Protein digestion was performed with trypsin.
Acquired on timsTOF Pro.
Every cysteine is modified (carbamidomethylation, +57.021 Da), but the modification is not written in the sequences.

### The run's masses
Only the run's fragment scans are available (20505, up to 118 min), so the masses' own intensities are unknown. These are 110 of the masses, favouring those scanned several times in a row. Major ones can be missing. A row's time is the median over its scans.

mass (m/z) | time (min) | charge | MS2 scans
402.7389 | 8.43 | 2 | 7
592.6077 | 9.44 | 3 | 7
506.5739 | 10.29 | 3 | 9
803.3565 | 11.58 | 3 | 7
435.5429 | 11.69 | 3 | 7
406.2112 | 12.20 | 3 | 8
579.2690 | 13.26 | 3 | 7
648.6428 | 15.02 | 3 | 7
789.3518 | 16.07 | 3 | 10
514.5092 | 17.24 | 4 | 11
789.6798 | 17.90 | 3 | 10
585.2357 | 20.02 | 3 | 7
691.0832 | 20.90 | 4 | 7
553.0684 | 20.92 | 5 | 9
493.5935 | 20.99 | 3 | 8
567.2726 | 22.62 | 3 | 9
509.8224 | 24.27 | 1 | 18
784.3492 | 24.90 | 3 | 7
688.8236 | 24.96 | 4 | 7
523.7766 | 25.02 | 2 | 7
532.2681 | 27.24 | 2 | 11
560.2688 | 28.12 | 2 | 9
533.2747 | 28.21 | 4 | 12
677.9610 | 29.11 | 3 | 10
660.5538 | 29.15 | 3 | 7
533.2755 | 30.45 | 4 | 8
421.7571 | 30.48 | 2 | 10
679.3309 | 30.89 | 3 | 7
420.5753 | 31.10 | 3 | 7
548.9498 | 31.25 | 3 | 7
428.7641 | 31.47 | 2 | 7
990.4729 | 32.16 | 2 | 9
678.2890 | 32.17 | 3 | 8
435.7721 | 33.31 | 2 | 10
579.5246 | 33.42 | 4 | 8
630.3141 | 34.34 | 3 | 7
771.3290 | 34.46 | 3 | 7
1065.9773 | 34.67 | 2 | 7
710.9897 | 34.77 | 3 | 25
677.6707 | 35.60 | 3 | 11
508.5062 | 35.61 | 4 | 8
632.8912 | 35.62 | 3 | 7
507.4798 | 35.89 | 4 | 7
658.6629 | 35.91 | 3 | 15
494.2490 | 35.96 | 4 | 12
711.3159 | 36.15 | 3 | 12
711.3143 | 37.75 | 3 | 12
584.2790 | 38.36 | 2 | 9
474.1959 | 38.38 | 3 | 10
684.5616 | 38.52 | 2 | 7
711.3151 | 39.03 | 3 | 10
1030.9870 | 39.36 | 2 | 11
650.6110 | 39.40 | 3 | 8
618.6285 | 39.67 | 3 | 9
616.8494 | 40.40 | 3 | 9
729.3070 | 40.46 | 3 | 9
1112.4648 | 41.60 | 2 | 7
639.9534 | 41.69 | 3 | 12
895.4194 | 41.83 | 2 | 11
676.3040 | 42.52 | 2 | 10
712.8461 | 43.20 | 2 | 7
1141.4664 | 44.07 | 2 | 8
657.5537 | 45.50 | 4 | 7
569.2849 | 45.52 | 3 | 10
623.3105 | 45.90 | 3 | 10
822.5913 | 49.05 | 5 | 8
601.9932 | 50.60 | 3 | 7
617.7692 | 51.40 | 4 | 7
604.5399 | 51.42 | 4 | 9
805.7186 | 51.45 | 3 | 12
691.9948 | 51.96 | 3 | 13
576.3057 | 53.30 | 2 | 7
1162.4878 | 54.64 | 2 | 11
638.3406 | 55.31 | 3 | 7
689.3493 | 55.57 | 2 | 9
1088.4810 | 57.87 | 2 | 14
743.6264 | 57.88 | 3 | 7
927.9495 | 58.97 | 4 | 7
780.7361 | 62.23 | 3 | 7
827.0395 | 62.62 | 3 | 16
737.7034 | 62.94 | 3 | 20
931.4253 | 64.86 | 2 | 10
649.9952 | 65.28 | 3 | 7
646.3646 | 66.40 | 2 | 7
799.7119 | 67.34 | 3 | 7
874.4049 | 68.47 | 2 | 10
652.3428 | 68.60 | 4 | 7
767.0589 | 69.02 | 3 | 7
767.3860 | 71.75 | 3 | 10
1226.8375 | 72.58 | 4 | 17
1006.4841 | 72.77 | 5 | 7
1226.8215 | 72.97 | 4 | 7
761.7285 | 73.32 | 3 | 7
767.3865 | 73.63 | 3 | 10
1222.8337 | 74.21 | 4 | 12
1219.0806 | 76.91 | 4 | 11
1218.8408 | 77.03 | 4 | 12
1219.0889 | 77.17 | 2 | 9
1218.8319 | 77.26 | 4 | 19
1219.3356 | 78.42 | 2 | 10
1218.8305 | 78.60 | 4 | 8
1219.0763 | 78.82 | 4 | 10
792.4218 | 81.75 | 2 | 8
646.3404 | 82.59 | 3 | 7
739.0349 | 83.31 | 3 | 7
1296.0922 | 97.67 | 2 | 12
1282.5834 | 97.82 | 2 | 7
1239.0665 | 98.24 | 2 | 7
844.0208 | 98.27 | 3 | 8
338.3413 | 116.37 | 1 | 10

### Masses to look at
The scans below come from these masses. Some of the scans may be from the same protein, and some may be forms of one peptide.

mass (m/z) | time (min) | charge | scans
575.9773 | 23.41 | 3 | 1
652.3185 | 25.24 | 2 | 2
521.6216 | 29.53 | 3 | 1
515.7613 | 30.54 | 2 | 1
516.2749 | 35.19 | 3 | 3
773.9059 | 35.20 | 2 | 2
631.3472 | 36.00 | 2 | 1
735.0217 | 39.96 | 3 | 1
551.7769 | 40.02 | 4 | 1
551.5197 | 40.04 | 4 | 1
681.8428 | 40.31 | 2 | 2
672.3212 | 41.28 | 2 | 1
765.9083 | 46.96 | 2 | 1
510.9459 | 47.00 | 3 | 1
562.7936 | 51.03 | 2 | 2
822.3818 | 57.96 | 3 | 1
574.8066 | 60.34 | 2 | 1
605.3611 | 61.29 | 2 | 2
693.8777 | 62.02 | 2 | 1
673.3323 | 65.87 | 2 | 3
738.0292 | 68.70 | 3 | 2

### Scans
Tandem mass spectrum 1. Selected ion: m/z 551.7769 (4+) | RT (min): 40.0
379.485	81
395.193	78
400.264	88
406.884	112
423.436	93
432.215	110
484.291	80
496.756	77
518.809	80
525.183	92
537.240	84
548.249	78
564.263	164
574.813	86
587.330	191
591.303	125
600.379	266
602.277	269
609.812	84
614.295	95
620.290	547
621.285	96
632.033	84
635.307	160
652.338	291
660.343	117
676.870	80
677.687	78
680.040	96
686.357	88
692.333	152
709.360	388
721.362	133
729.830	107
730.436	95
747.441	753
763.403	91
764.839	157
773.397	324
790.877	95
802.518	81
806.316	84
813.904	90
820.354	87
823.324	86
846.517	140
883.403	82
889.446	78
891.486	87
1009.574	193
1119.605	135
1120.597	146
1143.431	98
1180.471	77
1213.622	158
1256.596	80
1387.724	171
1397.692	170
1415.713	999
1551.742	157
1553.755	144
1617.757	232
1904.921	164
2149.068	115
Ranking:
  GRPIYADAFRPGNPAEATDGK at M+1 (confidence 60%)
Explained peaks:
620.290,y6
587.330,b5
773.397,b7
1415.713,b13
602.277,y6-H2O
1397.692,b13-H2O
1387.724,a13

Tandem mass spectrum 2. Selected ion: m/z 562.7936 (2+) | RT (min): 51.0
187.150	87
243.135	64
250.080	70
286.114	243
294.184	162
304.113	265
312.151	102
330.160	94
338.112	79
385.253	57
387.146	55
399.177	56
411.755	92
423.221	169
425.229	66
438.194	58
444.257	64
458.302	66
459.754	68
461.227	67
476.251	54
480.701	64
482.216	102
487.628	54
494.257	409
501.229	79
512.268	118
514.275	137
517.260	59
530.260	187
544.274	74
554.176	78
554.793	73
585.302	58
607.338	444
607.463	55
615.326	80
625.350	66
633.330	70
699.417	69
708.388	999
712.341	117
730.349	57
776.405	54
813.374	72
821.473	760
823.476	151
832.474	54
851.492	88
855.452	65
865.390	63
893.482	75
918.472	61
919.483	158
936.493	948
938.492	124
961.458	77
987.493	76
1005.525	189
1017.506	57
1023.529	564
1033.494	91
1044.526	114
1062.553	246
Ranking:
  TSDITLAEFK (confidence 99%)
Explained peaks:
423.221,y3
494.257,y4
607.338,y5
708.388,y6
821.473,y7
936.493,y8
1023.529,y9
512.268,y9(2+)
304.113,b3
476.251,y4-H2O
1005.525,y9-H2O

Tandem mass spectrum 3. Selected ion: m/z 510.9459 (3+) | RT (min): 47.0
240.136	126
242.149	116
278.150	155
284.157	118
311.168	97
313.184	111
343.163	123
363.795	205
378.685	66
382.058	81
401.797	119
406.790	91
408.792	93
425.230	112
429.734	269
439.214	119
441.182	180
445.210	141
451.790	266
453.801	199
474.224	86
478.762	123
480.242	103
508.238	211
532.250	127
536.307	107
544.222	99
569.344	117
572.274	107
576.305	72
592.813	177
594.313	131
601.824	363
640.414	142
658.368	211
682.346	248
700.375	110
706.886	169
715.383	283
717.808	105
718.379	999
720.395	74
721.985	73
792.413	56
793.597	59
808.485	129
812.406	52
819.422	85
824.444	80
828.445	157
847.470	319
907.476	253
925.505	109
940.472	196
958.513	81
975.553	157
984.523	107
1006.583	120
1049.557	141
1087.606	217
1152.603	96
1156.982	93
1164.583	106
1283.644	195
Ranking:
  TNLDLQKPLETMK (confidence 99%)
Explained peaks:
278.150,y2
508.238,y4
311.168,y5(2+)
718.379,y6
1087.606,y9
601.824,y10(2+)
658.368,y11(2+)
715.383,y12(2+)
1152.603,b10
700.375,y6-H2O
828.445,y7-H2O
478.762,y8-H2O(2+)
592.813,y10-H2O(2+)
706.886,y12-NH3(2+)
572.274,internal PLETM

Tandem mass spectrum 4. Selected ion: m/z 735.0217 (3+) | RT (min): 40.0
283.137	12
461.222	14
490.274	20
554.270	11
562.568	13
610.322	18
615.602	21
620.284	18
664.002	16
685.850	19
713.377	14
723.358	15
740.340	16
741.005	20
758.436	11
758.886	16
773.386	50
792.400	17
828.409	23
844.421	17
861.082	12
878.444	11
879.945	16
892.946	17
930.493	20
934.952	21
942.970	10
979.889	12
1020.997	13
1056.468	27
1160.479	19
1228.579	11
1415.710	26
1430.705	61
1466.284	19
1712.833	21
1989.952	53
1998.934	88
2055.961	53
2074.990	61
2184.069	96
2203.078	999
Ranking:
  GRPIYADAFRPGNPAEATDGK (confidence 90%)
Explained peaks:
620.284,y6
1430.705,y14
1989.952,y19
773.386,b7
844.421,b8
1415.710,b13
792.400,b15(2+)
1712.833,b16
942.970,b18(2+)
2203.078,parent

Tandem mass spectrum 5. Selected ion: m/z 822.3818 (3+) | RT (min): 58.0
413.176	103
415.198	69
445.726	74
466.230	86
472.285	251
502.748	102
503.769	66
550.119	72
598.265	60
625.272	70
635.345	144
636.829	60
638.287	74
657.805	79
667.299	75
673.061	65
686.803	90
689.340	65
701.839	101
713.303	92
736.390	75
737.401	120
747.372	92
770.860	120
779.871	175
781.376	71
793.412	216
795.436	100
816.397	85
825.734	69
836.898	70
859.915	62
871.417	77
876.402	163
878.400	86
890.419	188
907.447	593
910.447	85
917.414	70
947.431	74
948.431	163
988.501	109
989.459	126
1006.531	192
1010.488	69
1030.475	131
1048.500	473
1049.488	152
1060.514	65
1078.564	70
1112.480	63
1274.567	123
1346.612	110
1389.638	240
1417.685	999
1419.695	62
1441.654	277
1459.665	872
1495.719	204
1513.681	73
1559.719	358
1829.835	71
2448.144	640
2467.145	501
Ranking:
  KDGEAFVEATPENAVNGTYPLSR (confidence 90%)
Explained peaks:
472.285,y4
635.345,y5
736.390,y6
793.412,y7
907.447,y8
1006.531,y9
503.769,y9(2+)
1417.685,y13
859.915,y16(2+)
747.372,b7
876.402,b8
947.431,b9
1048.500,b10
1274.567,b12
1459.665,b14
779.871,b15(2+)
836.898,b16(2+)
890.419,y8-NH3
445.726,y8-NH3(2+)
988.501,y9-H2O
1060.514,y10-NH3
1030.475,b10-H2O
1441.654,b14-H2O
770.860,b15-H2O(2+)
816.397,parent-H2O(3+)

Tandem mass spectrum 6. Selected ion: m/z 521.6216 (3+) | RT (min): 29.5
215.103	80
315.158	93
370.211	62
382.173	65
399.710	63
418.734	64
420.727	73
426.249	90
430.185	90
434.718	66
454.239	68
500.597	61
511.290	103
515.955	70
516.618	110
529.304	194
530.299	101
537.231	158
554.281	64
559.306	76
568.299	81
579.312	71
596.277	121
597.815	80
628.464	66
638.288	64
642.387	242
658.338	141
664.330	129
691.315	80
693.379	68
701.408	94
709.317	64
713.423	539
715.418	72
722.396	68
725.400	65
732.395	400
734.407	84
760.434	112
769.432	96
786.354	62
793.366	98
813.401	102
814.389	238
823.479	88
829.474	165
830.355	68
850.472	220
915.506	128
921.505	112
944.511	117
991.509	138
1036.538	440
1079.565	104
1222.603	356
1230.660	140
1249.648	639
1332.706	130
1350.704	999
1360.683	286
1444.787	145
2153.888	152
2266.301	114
Ranking:
  VLTGGVDAHALERPK (confidence 99%)
Explained peaks:
529.304,y4
642.387,y5
713.423,y6
1036.538,y9
1249.648,y12
1350.704,y13
732.395,y14(2+)
511.290,y4-H2O
559.306,y10-H2O(2+)

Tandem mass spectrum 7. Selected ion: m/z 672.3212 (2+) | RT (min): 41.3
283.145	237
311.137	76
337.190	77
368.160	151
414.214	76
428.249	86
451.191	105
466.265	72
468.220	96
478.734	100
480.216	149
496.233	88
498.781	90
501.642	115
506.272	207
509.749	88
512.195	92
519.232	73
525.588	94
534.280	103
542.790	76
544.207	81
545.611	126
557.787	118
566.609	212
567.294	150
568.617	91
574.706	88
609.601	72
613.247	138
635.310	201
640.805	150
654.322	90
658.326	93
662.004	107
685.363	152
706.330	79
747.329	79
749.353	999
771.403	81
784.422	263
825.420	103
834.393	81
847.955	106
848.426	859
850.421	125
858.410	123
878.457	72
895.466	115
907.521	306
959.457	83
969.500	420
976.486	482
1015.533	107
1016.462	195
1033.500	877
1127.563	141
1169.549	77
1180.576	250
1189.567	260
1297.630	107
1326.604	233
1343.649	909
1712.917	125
Ranking:
  YFGQVNEIM[Oxidation]AR (confidence 99%)
Explained peaks:
506.272,y4
635.310,y5
749.353,y6
848.426,y7
976.486,y8
1033.500,y9
1180.576,y10
311.137,b2
368.160,b3
1169.549,b10
685.363,y6-CH4SO
784.422,y7-CH4SO
959.457,y8-NH3
969.500,y9-CH4SO
1016.462,y9-NH3
283.145,a2

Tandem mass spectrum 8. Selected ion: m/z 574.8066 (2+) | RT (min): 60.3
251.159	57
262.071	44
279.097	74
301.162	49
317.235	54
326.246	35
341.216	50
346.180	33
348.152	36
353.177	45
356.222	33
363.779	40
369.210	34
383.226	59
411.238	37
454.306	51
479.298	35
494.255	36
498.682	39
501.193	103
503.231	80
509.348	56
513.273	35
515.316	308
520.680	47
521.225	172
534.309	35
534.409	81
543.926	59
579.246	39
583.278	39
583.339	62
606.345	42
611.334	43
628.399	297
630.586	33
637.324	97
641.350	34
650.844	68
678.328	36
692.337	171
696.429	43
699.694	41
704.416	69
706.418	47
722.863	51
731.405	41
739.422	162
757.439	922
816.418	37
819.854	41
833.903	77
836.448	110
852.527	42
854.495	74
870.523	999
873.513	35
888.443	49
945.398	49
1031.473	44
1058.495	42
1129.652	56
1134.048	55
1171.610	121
Ranking:
  DYIELPTAVK (confidence 90%)
Explained peaks:
515.316,y5
628.399,y6
757.439,y7
870.523,y8
279.097,b2
521.225,b4
739.422,y7-H2O
369.210,internal PTAV
383.226,internal LPTA

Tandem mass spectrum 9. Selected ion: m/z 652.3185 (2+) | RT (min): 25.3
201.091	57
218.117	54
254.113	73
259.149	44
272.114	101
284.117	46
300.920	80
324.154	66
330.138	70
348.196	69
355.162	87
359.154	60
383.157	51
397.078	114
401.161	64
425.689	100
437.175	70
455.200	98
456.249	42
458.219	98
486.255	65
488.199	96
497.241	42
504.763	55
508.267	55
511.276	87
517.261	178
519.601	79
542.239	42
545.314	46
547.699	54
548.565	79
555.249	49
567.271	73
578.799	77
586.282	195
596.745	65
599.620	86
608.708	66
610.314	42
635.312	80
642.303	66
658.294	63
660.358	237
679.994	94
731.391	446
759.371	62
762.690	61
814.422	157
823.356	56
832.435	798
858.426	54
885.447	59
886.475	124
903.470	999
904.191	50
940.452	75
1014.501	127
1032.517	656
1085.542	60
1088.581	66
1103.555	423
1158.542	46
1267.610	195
Ranking:
  EAAEATADVVAEK (confidence 99%)
Explained peaks:
660.358,y6
731.391,y7
832.435,y8
903.470,y9
1032.517,y10
1103.555,y11
201.091,b2
401.161,b4
814.422,y8-H2O
1014.501,y10-H2O
1085.542,y11-H2O
578.799,y12-H2O(2+)
254.113,b3-H2O
383.157,b4-H2O
555.249,b6-H2O
359.154,internal ATAD

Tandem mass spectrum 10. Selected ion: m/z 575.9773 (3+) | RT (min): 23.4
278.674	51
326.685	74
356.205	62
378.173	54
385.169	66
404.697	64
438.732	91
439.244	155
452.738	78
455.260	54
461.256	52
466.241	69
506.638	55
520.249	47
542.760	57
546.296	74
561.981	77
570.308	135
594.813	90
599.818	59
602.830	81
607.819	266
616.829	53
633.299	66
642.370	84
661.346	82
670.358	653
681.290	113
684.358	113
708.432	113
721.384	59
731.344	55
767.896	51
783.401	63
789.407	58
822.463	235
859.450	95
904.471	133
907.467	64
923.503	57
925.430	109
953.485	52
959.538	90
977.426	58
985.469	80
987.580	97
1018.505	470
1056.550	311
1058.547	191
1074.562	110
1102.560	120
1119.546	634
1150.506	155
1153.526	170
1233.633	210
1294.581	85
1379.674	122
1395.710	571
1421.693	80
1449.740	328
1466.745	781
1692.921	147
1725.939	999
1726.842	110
Ranking:
  RQAVTNPHNTLYAIK (confidence 99%)
Explained peaks:
708.432,y6
822.463,y7
959.538,y8
721.384,y13(2+)
356.205,b3
670.358,b6
904.471,b8
452.738,b8(2+)
1018.505,b9
1119.546,b10
616.829,b11(2+)
1395.710,b12
1466.745,b13
326.685,b6-H2O(2+)
1102.560,b10-NH3
607.819,b11-H2O(2+)
1449.740,b13-NH3
642.370,a6
570.308,parent-NH3(3+)
1725.939,parent
466.241,internal HNTL

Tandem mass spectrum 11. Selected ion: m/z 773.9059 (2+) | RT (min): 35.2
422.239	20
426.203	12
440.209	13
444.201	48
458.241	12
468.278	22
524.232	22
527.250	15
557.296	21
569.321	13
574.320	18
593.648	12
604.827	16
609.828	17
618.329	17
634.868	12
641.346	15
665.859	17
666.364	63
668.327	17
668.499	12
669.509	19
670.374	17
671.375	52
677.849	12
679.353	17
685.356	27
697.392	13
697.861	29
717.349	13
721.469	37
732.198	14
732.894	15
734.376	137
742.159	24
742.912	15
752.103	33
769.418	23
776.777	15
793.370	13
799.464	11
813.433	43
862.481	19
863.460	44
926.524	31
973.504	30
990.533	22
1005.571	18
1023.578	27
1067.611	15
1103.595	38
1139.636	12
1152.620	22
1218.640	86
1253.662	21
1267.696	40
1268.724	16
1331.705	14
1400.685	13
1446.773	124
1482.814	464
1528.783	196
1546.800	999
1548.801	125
Compared with scan 3, the neutral mass is about 15.98 Da heavier. Shared peaks include scan 3's b10. Moved by the same mass, divided by the ion's charge: that scan's y4 to 524.232, y6 to 734.376, y9 to 1103.595, y10(2+) to 609.828, y11(2+) to 666.364.
Ranking:
  TNLDLQKPLETM[Oxidation]K (confidence 99%)
Explained peaks:
524.232,y4
734.376,y6
862.481,y7
990.533,y8
1103.595,y9
1218.640,y10
609.828,y10(2+)
1331.705,y11
666.364,y11(2+)
444.201,b4
557.296,b5
685.356,b6
813.433,b7
1023.578,b9
1152.620,b10
1253.662,b11
1400.685,b12
670.374,y6-CH4SO
717.349,y6-NH3
926.524,y8-CH4SO
973.504,y8-NH3
426.203,b4-H2O
668.327,b6-NH3
1005.571,b9-H2O
618.329,b11-H2O(2+)
1546.800,parent
468.278,internal KPLE

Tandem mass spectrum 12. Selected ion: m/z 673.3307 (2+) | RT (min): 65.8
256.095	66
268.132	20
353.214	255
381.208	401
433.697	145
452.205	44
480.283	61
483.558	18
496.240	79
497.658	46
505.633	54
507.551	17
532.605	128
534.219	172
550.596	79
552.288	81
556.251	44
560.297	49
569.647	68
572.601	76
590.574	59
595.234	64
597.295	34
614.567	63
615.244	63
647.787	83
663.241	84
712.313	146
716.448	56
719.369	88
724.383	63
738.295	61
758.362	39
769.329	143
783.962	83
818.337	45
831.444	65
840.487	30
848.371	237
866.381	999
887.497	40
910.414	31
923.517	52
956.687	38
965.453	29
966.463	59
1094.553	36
Ranking:
  LN[Ammonia-loss]GLVPGSEYEGK (confidence 70%)
Explained peaks:
496.240,y4
712.313,y6
769.329,y7
866.381,y8
433.697,y8(2+)
965.453,y9
268.132,b3
381.208,b4
480.283,b5
848.371,y8-H2O
560.297,b6-NH3
534.219,internal PGSEY

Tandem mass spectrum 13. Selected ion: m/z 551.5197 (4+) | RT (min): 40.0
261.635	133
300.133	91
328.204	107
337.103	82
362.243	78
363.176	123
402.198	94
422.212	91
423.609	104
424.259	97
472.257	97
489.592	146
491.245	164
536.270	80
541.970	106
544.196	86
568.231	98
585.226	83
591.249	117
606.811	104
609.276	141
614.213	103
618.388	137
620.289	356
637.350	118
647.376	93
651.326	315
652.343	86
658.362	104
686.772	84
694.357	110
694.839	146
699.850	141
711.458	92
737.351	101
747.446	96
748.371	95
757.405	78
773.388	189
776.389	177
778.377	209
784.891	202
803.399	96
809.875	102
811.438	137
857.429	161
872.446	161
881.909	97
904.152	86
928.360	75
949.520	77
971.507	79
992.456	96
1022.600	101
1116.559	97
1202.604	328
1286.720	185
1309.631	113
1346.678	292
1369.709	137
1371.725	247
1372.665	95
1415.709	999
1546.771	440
The same neutral mass as scan 4, at another charge and at about the same time. Shared peaks include that scan's b7, b13 and y6.
Ranking:
  GRPIYADAFRPGNPAEATDGK (confidence 90%)
Explained peaks:
491.245,y5
620.289,y6
606.811,y12(2+)
424.259,b4
658.362,b6
773.388,b7
651.326,b12(2+)
1415.709,b13
402.198,y4-H2O
881.909,y17-NH3(2+)
699.850,b13-NH3(2+)
748.371,b14-NH3(2+)

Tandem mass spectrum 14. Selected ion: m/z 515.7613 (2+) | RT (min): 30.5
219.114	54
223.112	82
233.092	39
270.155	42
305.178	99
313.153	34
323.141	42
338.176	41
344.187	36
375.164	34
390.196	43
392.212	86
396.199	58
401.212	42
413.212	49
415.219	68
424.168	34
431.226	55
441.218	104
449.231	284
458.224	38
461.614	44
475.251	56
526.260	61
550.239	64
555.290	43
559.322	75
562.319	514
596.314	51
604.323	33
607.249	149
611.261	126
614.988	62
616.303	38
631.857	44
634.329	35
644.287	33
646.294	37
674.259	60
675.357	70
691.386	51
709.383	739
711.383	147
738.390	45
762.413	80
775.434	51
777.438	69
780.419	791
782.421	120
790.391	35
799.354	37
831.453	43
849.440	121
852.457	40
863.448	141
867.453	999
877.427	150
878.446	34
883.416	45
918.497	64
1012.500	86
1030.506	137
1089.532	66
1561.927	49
Ranking:
  YSAFLGSTGK (confidence 99%)
Explained peaks:
305.178,y3
392.212,y4
449.231,y5
562.319,y6
709.383,y7
780.419,y8
867.453,y9
431.226,y5-H2O
762.413,y8-H2O
849.440,y9-H2O
233.092,b2-H2O

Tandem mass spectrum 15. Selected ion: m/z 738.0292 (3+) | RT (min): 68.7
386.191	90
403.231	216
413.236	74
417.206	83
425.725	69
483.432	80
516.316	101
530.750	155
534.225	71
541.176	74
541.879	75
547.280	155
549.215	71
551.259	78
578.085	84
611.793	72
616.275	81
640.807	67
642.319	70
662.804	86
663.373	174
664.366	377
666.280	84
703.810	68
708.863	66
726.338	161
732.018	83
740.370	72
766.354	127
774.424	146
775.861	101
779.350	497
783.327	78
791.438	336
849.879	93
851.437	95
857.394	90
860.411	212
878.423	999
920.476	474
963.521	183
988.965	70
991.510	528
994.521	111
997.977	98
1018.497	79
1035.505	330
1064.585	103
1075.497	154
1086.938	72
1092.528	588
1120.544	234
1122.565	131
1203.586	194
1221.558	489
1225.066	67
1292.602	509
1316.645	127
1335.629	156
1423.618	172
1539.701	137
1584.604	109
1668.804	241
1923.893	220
Ranking: no peptide assigned

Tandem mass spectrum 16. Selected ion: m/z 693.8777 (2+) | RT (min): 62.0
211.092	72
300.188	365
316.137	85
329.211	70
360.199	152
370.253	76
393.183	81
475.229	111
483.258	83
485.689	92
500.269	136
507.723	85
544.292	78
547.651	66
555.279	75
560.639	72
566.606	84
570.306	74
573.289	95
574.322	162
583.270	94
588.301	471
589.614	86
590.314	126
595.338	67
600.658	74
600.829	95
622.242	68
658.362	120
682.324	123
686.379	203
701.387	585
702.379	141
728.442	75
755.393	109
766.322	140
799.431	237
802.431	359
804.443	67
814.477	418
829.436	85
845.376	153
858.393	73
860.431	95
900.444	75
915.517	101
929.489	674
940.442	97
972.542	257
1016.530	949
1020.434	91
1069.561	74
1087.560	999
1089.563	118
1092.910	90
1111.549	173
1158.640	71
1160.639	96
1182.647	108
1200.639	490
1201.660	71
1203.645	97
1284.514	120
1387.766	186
Ranking:
  SVIASDLLIDNAR (confidence 99%)
Explained peaks:
360.199,y3
475.229,y4
588.301,y5
701.387,y6
814.477,y7
929.489,y8
1016.530,y9
1087.560,y10
544.292,y10(2+)
1200.639,y11
600.829,y11(2+)
300.188,b3
573.289,b6
686.379,b7
570.306,y5-H2O
1069.561,y10-H2O
1182.647,y11-H2O
555.279,b6-H2O

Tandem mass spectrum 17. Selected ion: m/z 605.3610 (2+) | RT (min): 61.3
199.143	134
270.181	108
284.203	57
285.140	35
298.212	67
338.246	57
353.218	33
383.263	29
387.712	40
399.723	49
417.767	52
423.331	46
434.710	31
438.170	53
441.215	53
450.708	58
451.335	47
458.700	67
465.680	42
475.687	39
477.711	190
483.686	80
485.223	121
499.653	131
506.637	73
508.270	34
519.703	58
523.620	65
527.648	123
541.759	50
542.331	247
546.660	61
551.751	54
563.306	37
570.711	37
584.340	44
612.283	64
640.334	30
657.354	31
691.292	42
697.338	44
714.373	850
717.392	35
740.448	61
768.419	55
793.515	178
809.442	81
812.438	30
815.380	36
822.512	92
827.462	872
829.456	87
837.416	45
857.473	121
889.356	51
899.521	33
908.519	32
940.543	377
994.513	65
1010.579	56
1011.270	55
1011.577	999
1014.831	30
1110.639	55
Ranking:
  VVAILGDLQGPK (confidence 99%)
Explained peaks:
542.331,y5
657.354,y6
714.373,y7
827.462,y8
940.543,y9
1011.577,y10
1110.639,y11
199.143,b2
270.181,b3
383.263,b4
640.334,y6-NH3
809.442,y8-H2O
298.212,internal AIL

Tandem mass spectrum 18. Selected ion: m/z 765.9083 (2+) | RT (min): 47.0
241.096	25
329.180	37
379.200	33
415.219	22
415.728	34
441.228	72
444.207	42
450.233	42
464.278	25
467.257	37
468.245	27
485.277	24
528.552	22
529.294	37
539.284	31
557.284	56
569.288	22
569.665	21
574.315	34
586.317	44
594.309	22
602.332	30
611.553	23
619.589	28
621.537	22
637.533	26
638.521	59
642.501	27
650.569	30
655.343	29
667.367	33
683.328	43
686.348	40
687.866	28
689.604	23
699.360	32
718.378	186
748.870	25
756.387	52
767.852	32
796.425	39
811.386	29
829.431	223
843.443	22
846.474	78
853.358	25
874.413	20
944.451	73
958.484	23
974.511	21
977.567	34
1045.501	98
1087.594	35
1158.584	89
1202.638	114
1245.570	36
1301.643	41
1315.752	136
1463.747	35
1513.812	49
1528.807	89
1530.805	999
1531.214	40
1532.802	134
Relative to scan 11, the neutral mass is about 16.00 Da lighter. Recurring here: that scan's b4 and b5. Shifted by that mass: that scan's y6 to 718.378, y7 to 846.474, y10 to 1202.638.
Ranking:
  TNLDLQKPLETMK (confidence 99%)
Explained peaks:
379.200,y3
718.378,y6
846.474,y7
1202.638,y10
329.180,b3
444.207,b4
557.284,b5
539.284,b5-H2O
796.425,b7-NH3
529.294,a5
1530.805,parent

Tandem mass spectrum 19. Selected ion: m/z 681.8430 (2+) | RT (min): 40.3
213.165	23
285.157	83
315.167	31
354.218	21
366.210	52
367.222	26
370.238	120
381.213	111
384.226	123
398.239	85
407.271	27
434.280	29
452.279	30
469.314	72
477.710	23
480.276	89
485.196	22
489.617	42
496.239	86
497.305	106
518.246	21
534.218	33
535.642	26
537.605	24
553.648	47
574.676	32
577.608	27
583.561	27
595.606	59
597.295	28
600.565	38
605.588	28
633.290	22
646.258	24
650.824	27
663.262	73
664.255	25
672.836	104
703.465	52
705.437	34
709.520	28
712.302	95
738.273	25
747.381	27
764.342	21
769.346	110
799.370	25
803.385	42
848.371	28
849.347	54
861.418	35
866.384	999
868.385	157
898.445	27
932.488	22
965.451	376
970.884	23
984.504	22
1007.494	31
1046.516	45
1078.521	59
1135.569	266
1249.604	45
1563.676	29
Ranking:
  LNGLVPGSEYEGK (confidence 99%)
Explained peaks:
496.239,y4
712.302,y6
769.346,y7
866.384,y8
965.451,y9
1078.521,y10
1135.569,y11
1249.604,y12
285.157,b3
398.239,b4
497.305,b5
315.167,y3-H2O
848.371,y8-H2O
849.347,y8-NH3
381.213,b4-NH3
480.276,b5-NH3
469.314,a5
672.836,parent-H2O(2+)
384.226,internal NGLV
534.218,internal PGSEY
663.262,internal PGSEYE

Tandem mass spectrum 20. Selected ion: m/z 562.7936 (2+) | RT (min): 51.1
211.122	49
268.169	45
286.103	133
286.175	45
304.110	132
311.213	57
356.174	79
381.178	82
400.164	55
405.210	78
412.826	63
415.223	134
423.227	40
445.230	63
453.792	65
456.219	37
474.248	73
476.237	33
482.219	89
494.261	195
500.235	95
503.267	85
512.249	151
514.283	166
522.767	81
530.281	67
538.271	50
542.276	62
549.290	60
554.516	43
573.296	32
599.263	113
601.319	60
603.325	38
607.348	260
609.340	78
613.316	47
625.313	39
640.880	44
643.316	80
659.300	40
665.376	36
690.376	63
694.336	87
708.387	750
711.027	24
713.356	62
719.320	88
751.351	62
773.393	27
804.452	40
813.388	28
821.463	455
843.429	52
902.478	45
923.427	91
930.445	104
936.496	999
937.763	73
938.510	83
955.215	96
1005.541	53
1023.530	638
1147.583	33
The same precursor as scan 2 and at about the same time. Recurring here: scan 2's b3, y3, y4, y5, y6, y7, y8 and y9.
Ranking:
  TSDITLAEFK (confidence 99%)
Explained peaks:
423.227,y3
494.261,y4
607.348,y5
708.387,y6
821.463,y7
936.496,y8
1023.530,y9
304.110,b3
405.210,y3-H2O
690.376,y6-H2O
804.452,y7-NH3
1005.541,y9-H2O
503.267,y9-H2O(2+)
286.103,b3-H2O
500.235,b5-H2O
613.316,b6-H2O
813.388,b8-H2O
286.175,internal TLA

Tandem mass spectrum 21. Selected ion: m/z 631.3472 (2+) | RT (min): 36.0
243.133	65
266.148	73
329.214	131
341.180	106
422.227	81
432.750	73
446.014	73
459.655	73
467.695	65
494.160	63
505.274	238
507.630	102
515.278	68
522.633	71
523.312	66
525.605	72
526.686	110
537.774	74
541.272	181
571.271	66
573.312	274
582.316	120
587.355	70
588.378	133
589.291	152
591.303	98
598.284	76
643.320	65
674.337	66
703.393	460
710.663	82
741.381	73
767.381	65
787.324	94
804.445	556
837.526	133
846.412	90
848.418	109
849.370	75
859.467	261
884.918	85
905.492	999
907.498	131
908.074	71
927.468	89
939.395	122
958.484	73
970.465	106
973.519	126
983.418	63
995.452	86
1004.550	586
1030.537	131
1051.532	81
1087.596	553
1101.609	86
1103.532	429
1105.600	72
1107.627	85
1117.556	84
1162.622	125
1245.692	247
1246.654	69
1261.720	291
Ranking:
  VGTVTTDVATAVK (confidence 99%)
Explained peaks:
588.378,y6
703.393,y7
804.445,y8
905.492,y9
1004.550,y10
1105.600,y11
1162.622,y12
674.337,b7
1087.596,y11-H2O
573.312,y12-NH3(2+)
927.468,b10-H2O

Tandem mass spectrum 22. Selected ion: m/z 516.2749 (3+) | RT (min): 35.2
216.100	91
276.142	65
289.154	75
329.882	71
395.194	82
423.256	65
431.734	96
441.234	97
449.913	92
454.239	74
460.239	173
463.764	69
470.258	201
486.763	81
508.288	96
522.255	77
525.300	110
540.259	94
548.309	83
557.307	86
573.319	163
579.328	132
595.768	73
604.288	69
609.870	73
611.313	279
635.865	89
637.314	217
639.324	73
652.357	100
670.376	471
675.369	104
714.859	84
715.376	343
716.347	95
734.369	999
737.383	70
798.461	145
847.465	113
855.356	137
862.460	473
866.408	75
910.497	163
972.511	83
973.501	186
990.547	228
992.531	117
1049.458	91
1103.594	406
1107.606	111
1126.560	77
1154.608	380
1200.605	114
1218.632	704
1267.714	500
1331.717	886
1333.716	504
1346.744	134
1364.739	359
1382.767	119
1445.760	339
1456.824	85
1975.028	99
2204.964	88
Same neutral mass as scan 11, at another charge and at about the same time. Recurring here: scan 11's y6, y8, y9, y10 and y11.
Ranking:
  TNLDLQKPLETM[Oxidation]K (confidence 99%)
Explained peaks:
395.194,y3
637.314,y5
734.369,y6
862.460,y7
431.734,y7(2+)
990.547,y8
1103.594,y9
1218.632,y10
1331.717,y11
1445.760,y12
216.100,b2
910.497,b8
460.239,y4-CH4SO
573.319,y5-CH4SO
670.376,y6-CH4SO
716.347,y6-H2O
972.511,y8-H2O
973.501,y8-NH3
486.763,y8-H2O(2+)
1200.605,y10-H2O
1267.714,y11-CH4SO
714.859,y12-NH3(2+)
540.259,b5-NH3
441.234,internal PLET
470.258,internal LDLQ

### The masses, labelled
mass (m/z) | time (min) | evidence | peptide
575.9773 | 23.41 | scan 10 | RQAVTNPHNTLYAIK
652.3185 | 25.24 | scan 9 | EAAEATADVVAEK
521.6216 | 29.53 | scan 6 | VLTGGVDAHALERPK
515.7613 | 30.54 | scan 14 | YSAFLGSTGK
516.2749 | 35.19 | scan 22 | TNLDLQKPLETM[Oxidation]K
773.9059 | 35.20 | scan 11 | TNLDLQKPLETM[Oxidation]K
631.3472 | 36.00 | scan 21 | VGTVTTDVATAVK
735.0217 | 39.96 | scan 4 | GRPIYADAFRPGNPAEATDGK
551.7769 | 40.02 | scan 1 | GRPIYADAFRPGNPAEATDGK at M+1 (uncertain)
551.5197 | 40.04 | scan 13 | GRPIYADAFRPGNPAEATDGK
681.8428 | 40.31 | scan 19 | LNGLVPGSEYEGK
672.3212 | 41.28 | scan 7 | YFGQVNEIM[Oxidation]AR
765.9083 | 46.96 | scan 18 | TNLDLQKPLETMK
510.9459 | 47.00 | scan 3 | TNLDLQKPLETMK
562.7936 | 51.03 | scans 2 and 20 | TSDITLAEFK
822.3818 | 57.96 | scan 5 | KDGEAFVEATPENAVNGTYPLSR
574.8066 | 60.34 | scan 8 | DYIELPTAVK
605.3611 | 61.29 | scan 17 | VVAILGDLQGPK
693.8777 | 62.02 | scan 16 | SVIASDLLIDNAR
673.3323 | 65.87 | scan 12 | LN[Ammonia-loss]GLVPGSEYEGK (uncertain)
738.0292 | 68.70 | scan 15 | unknown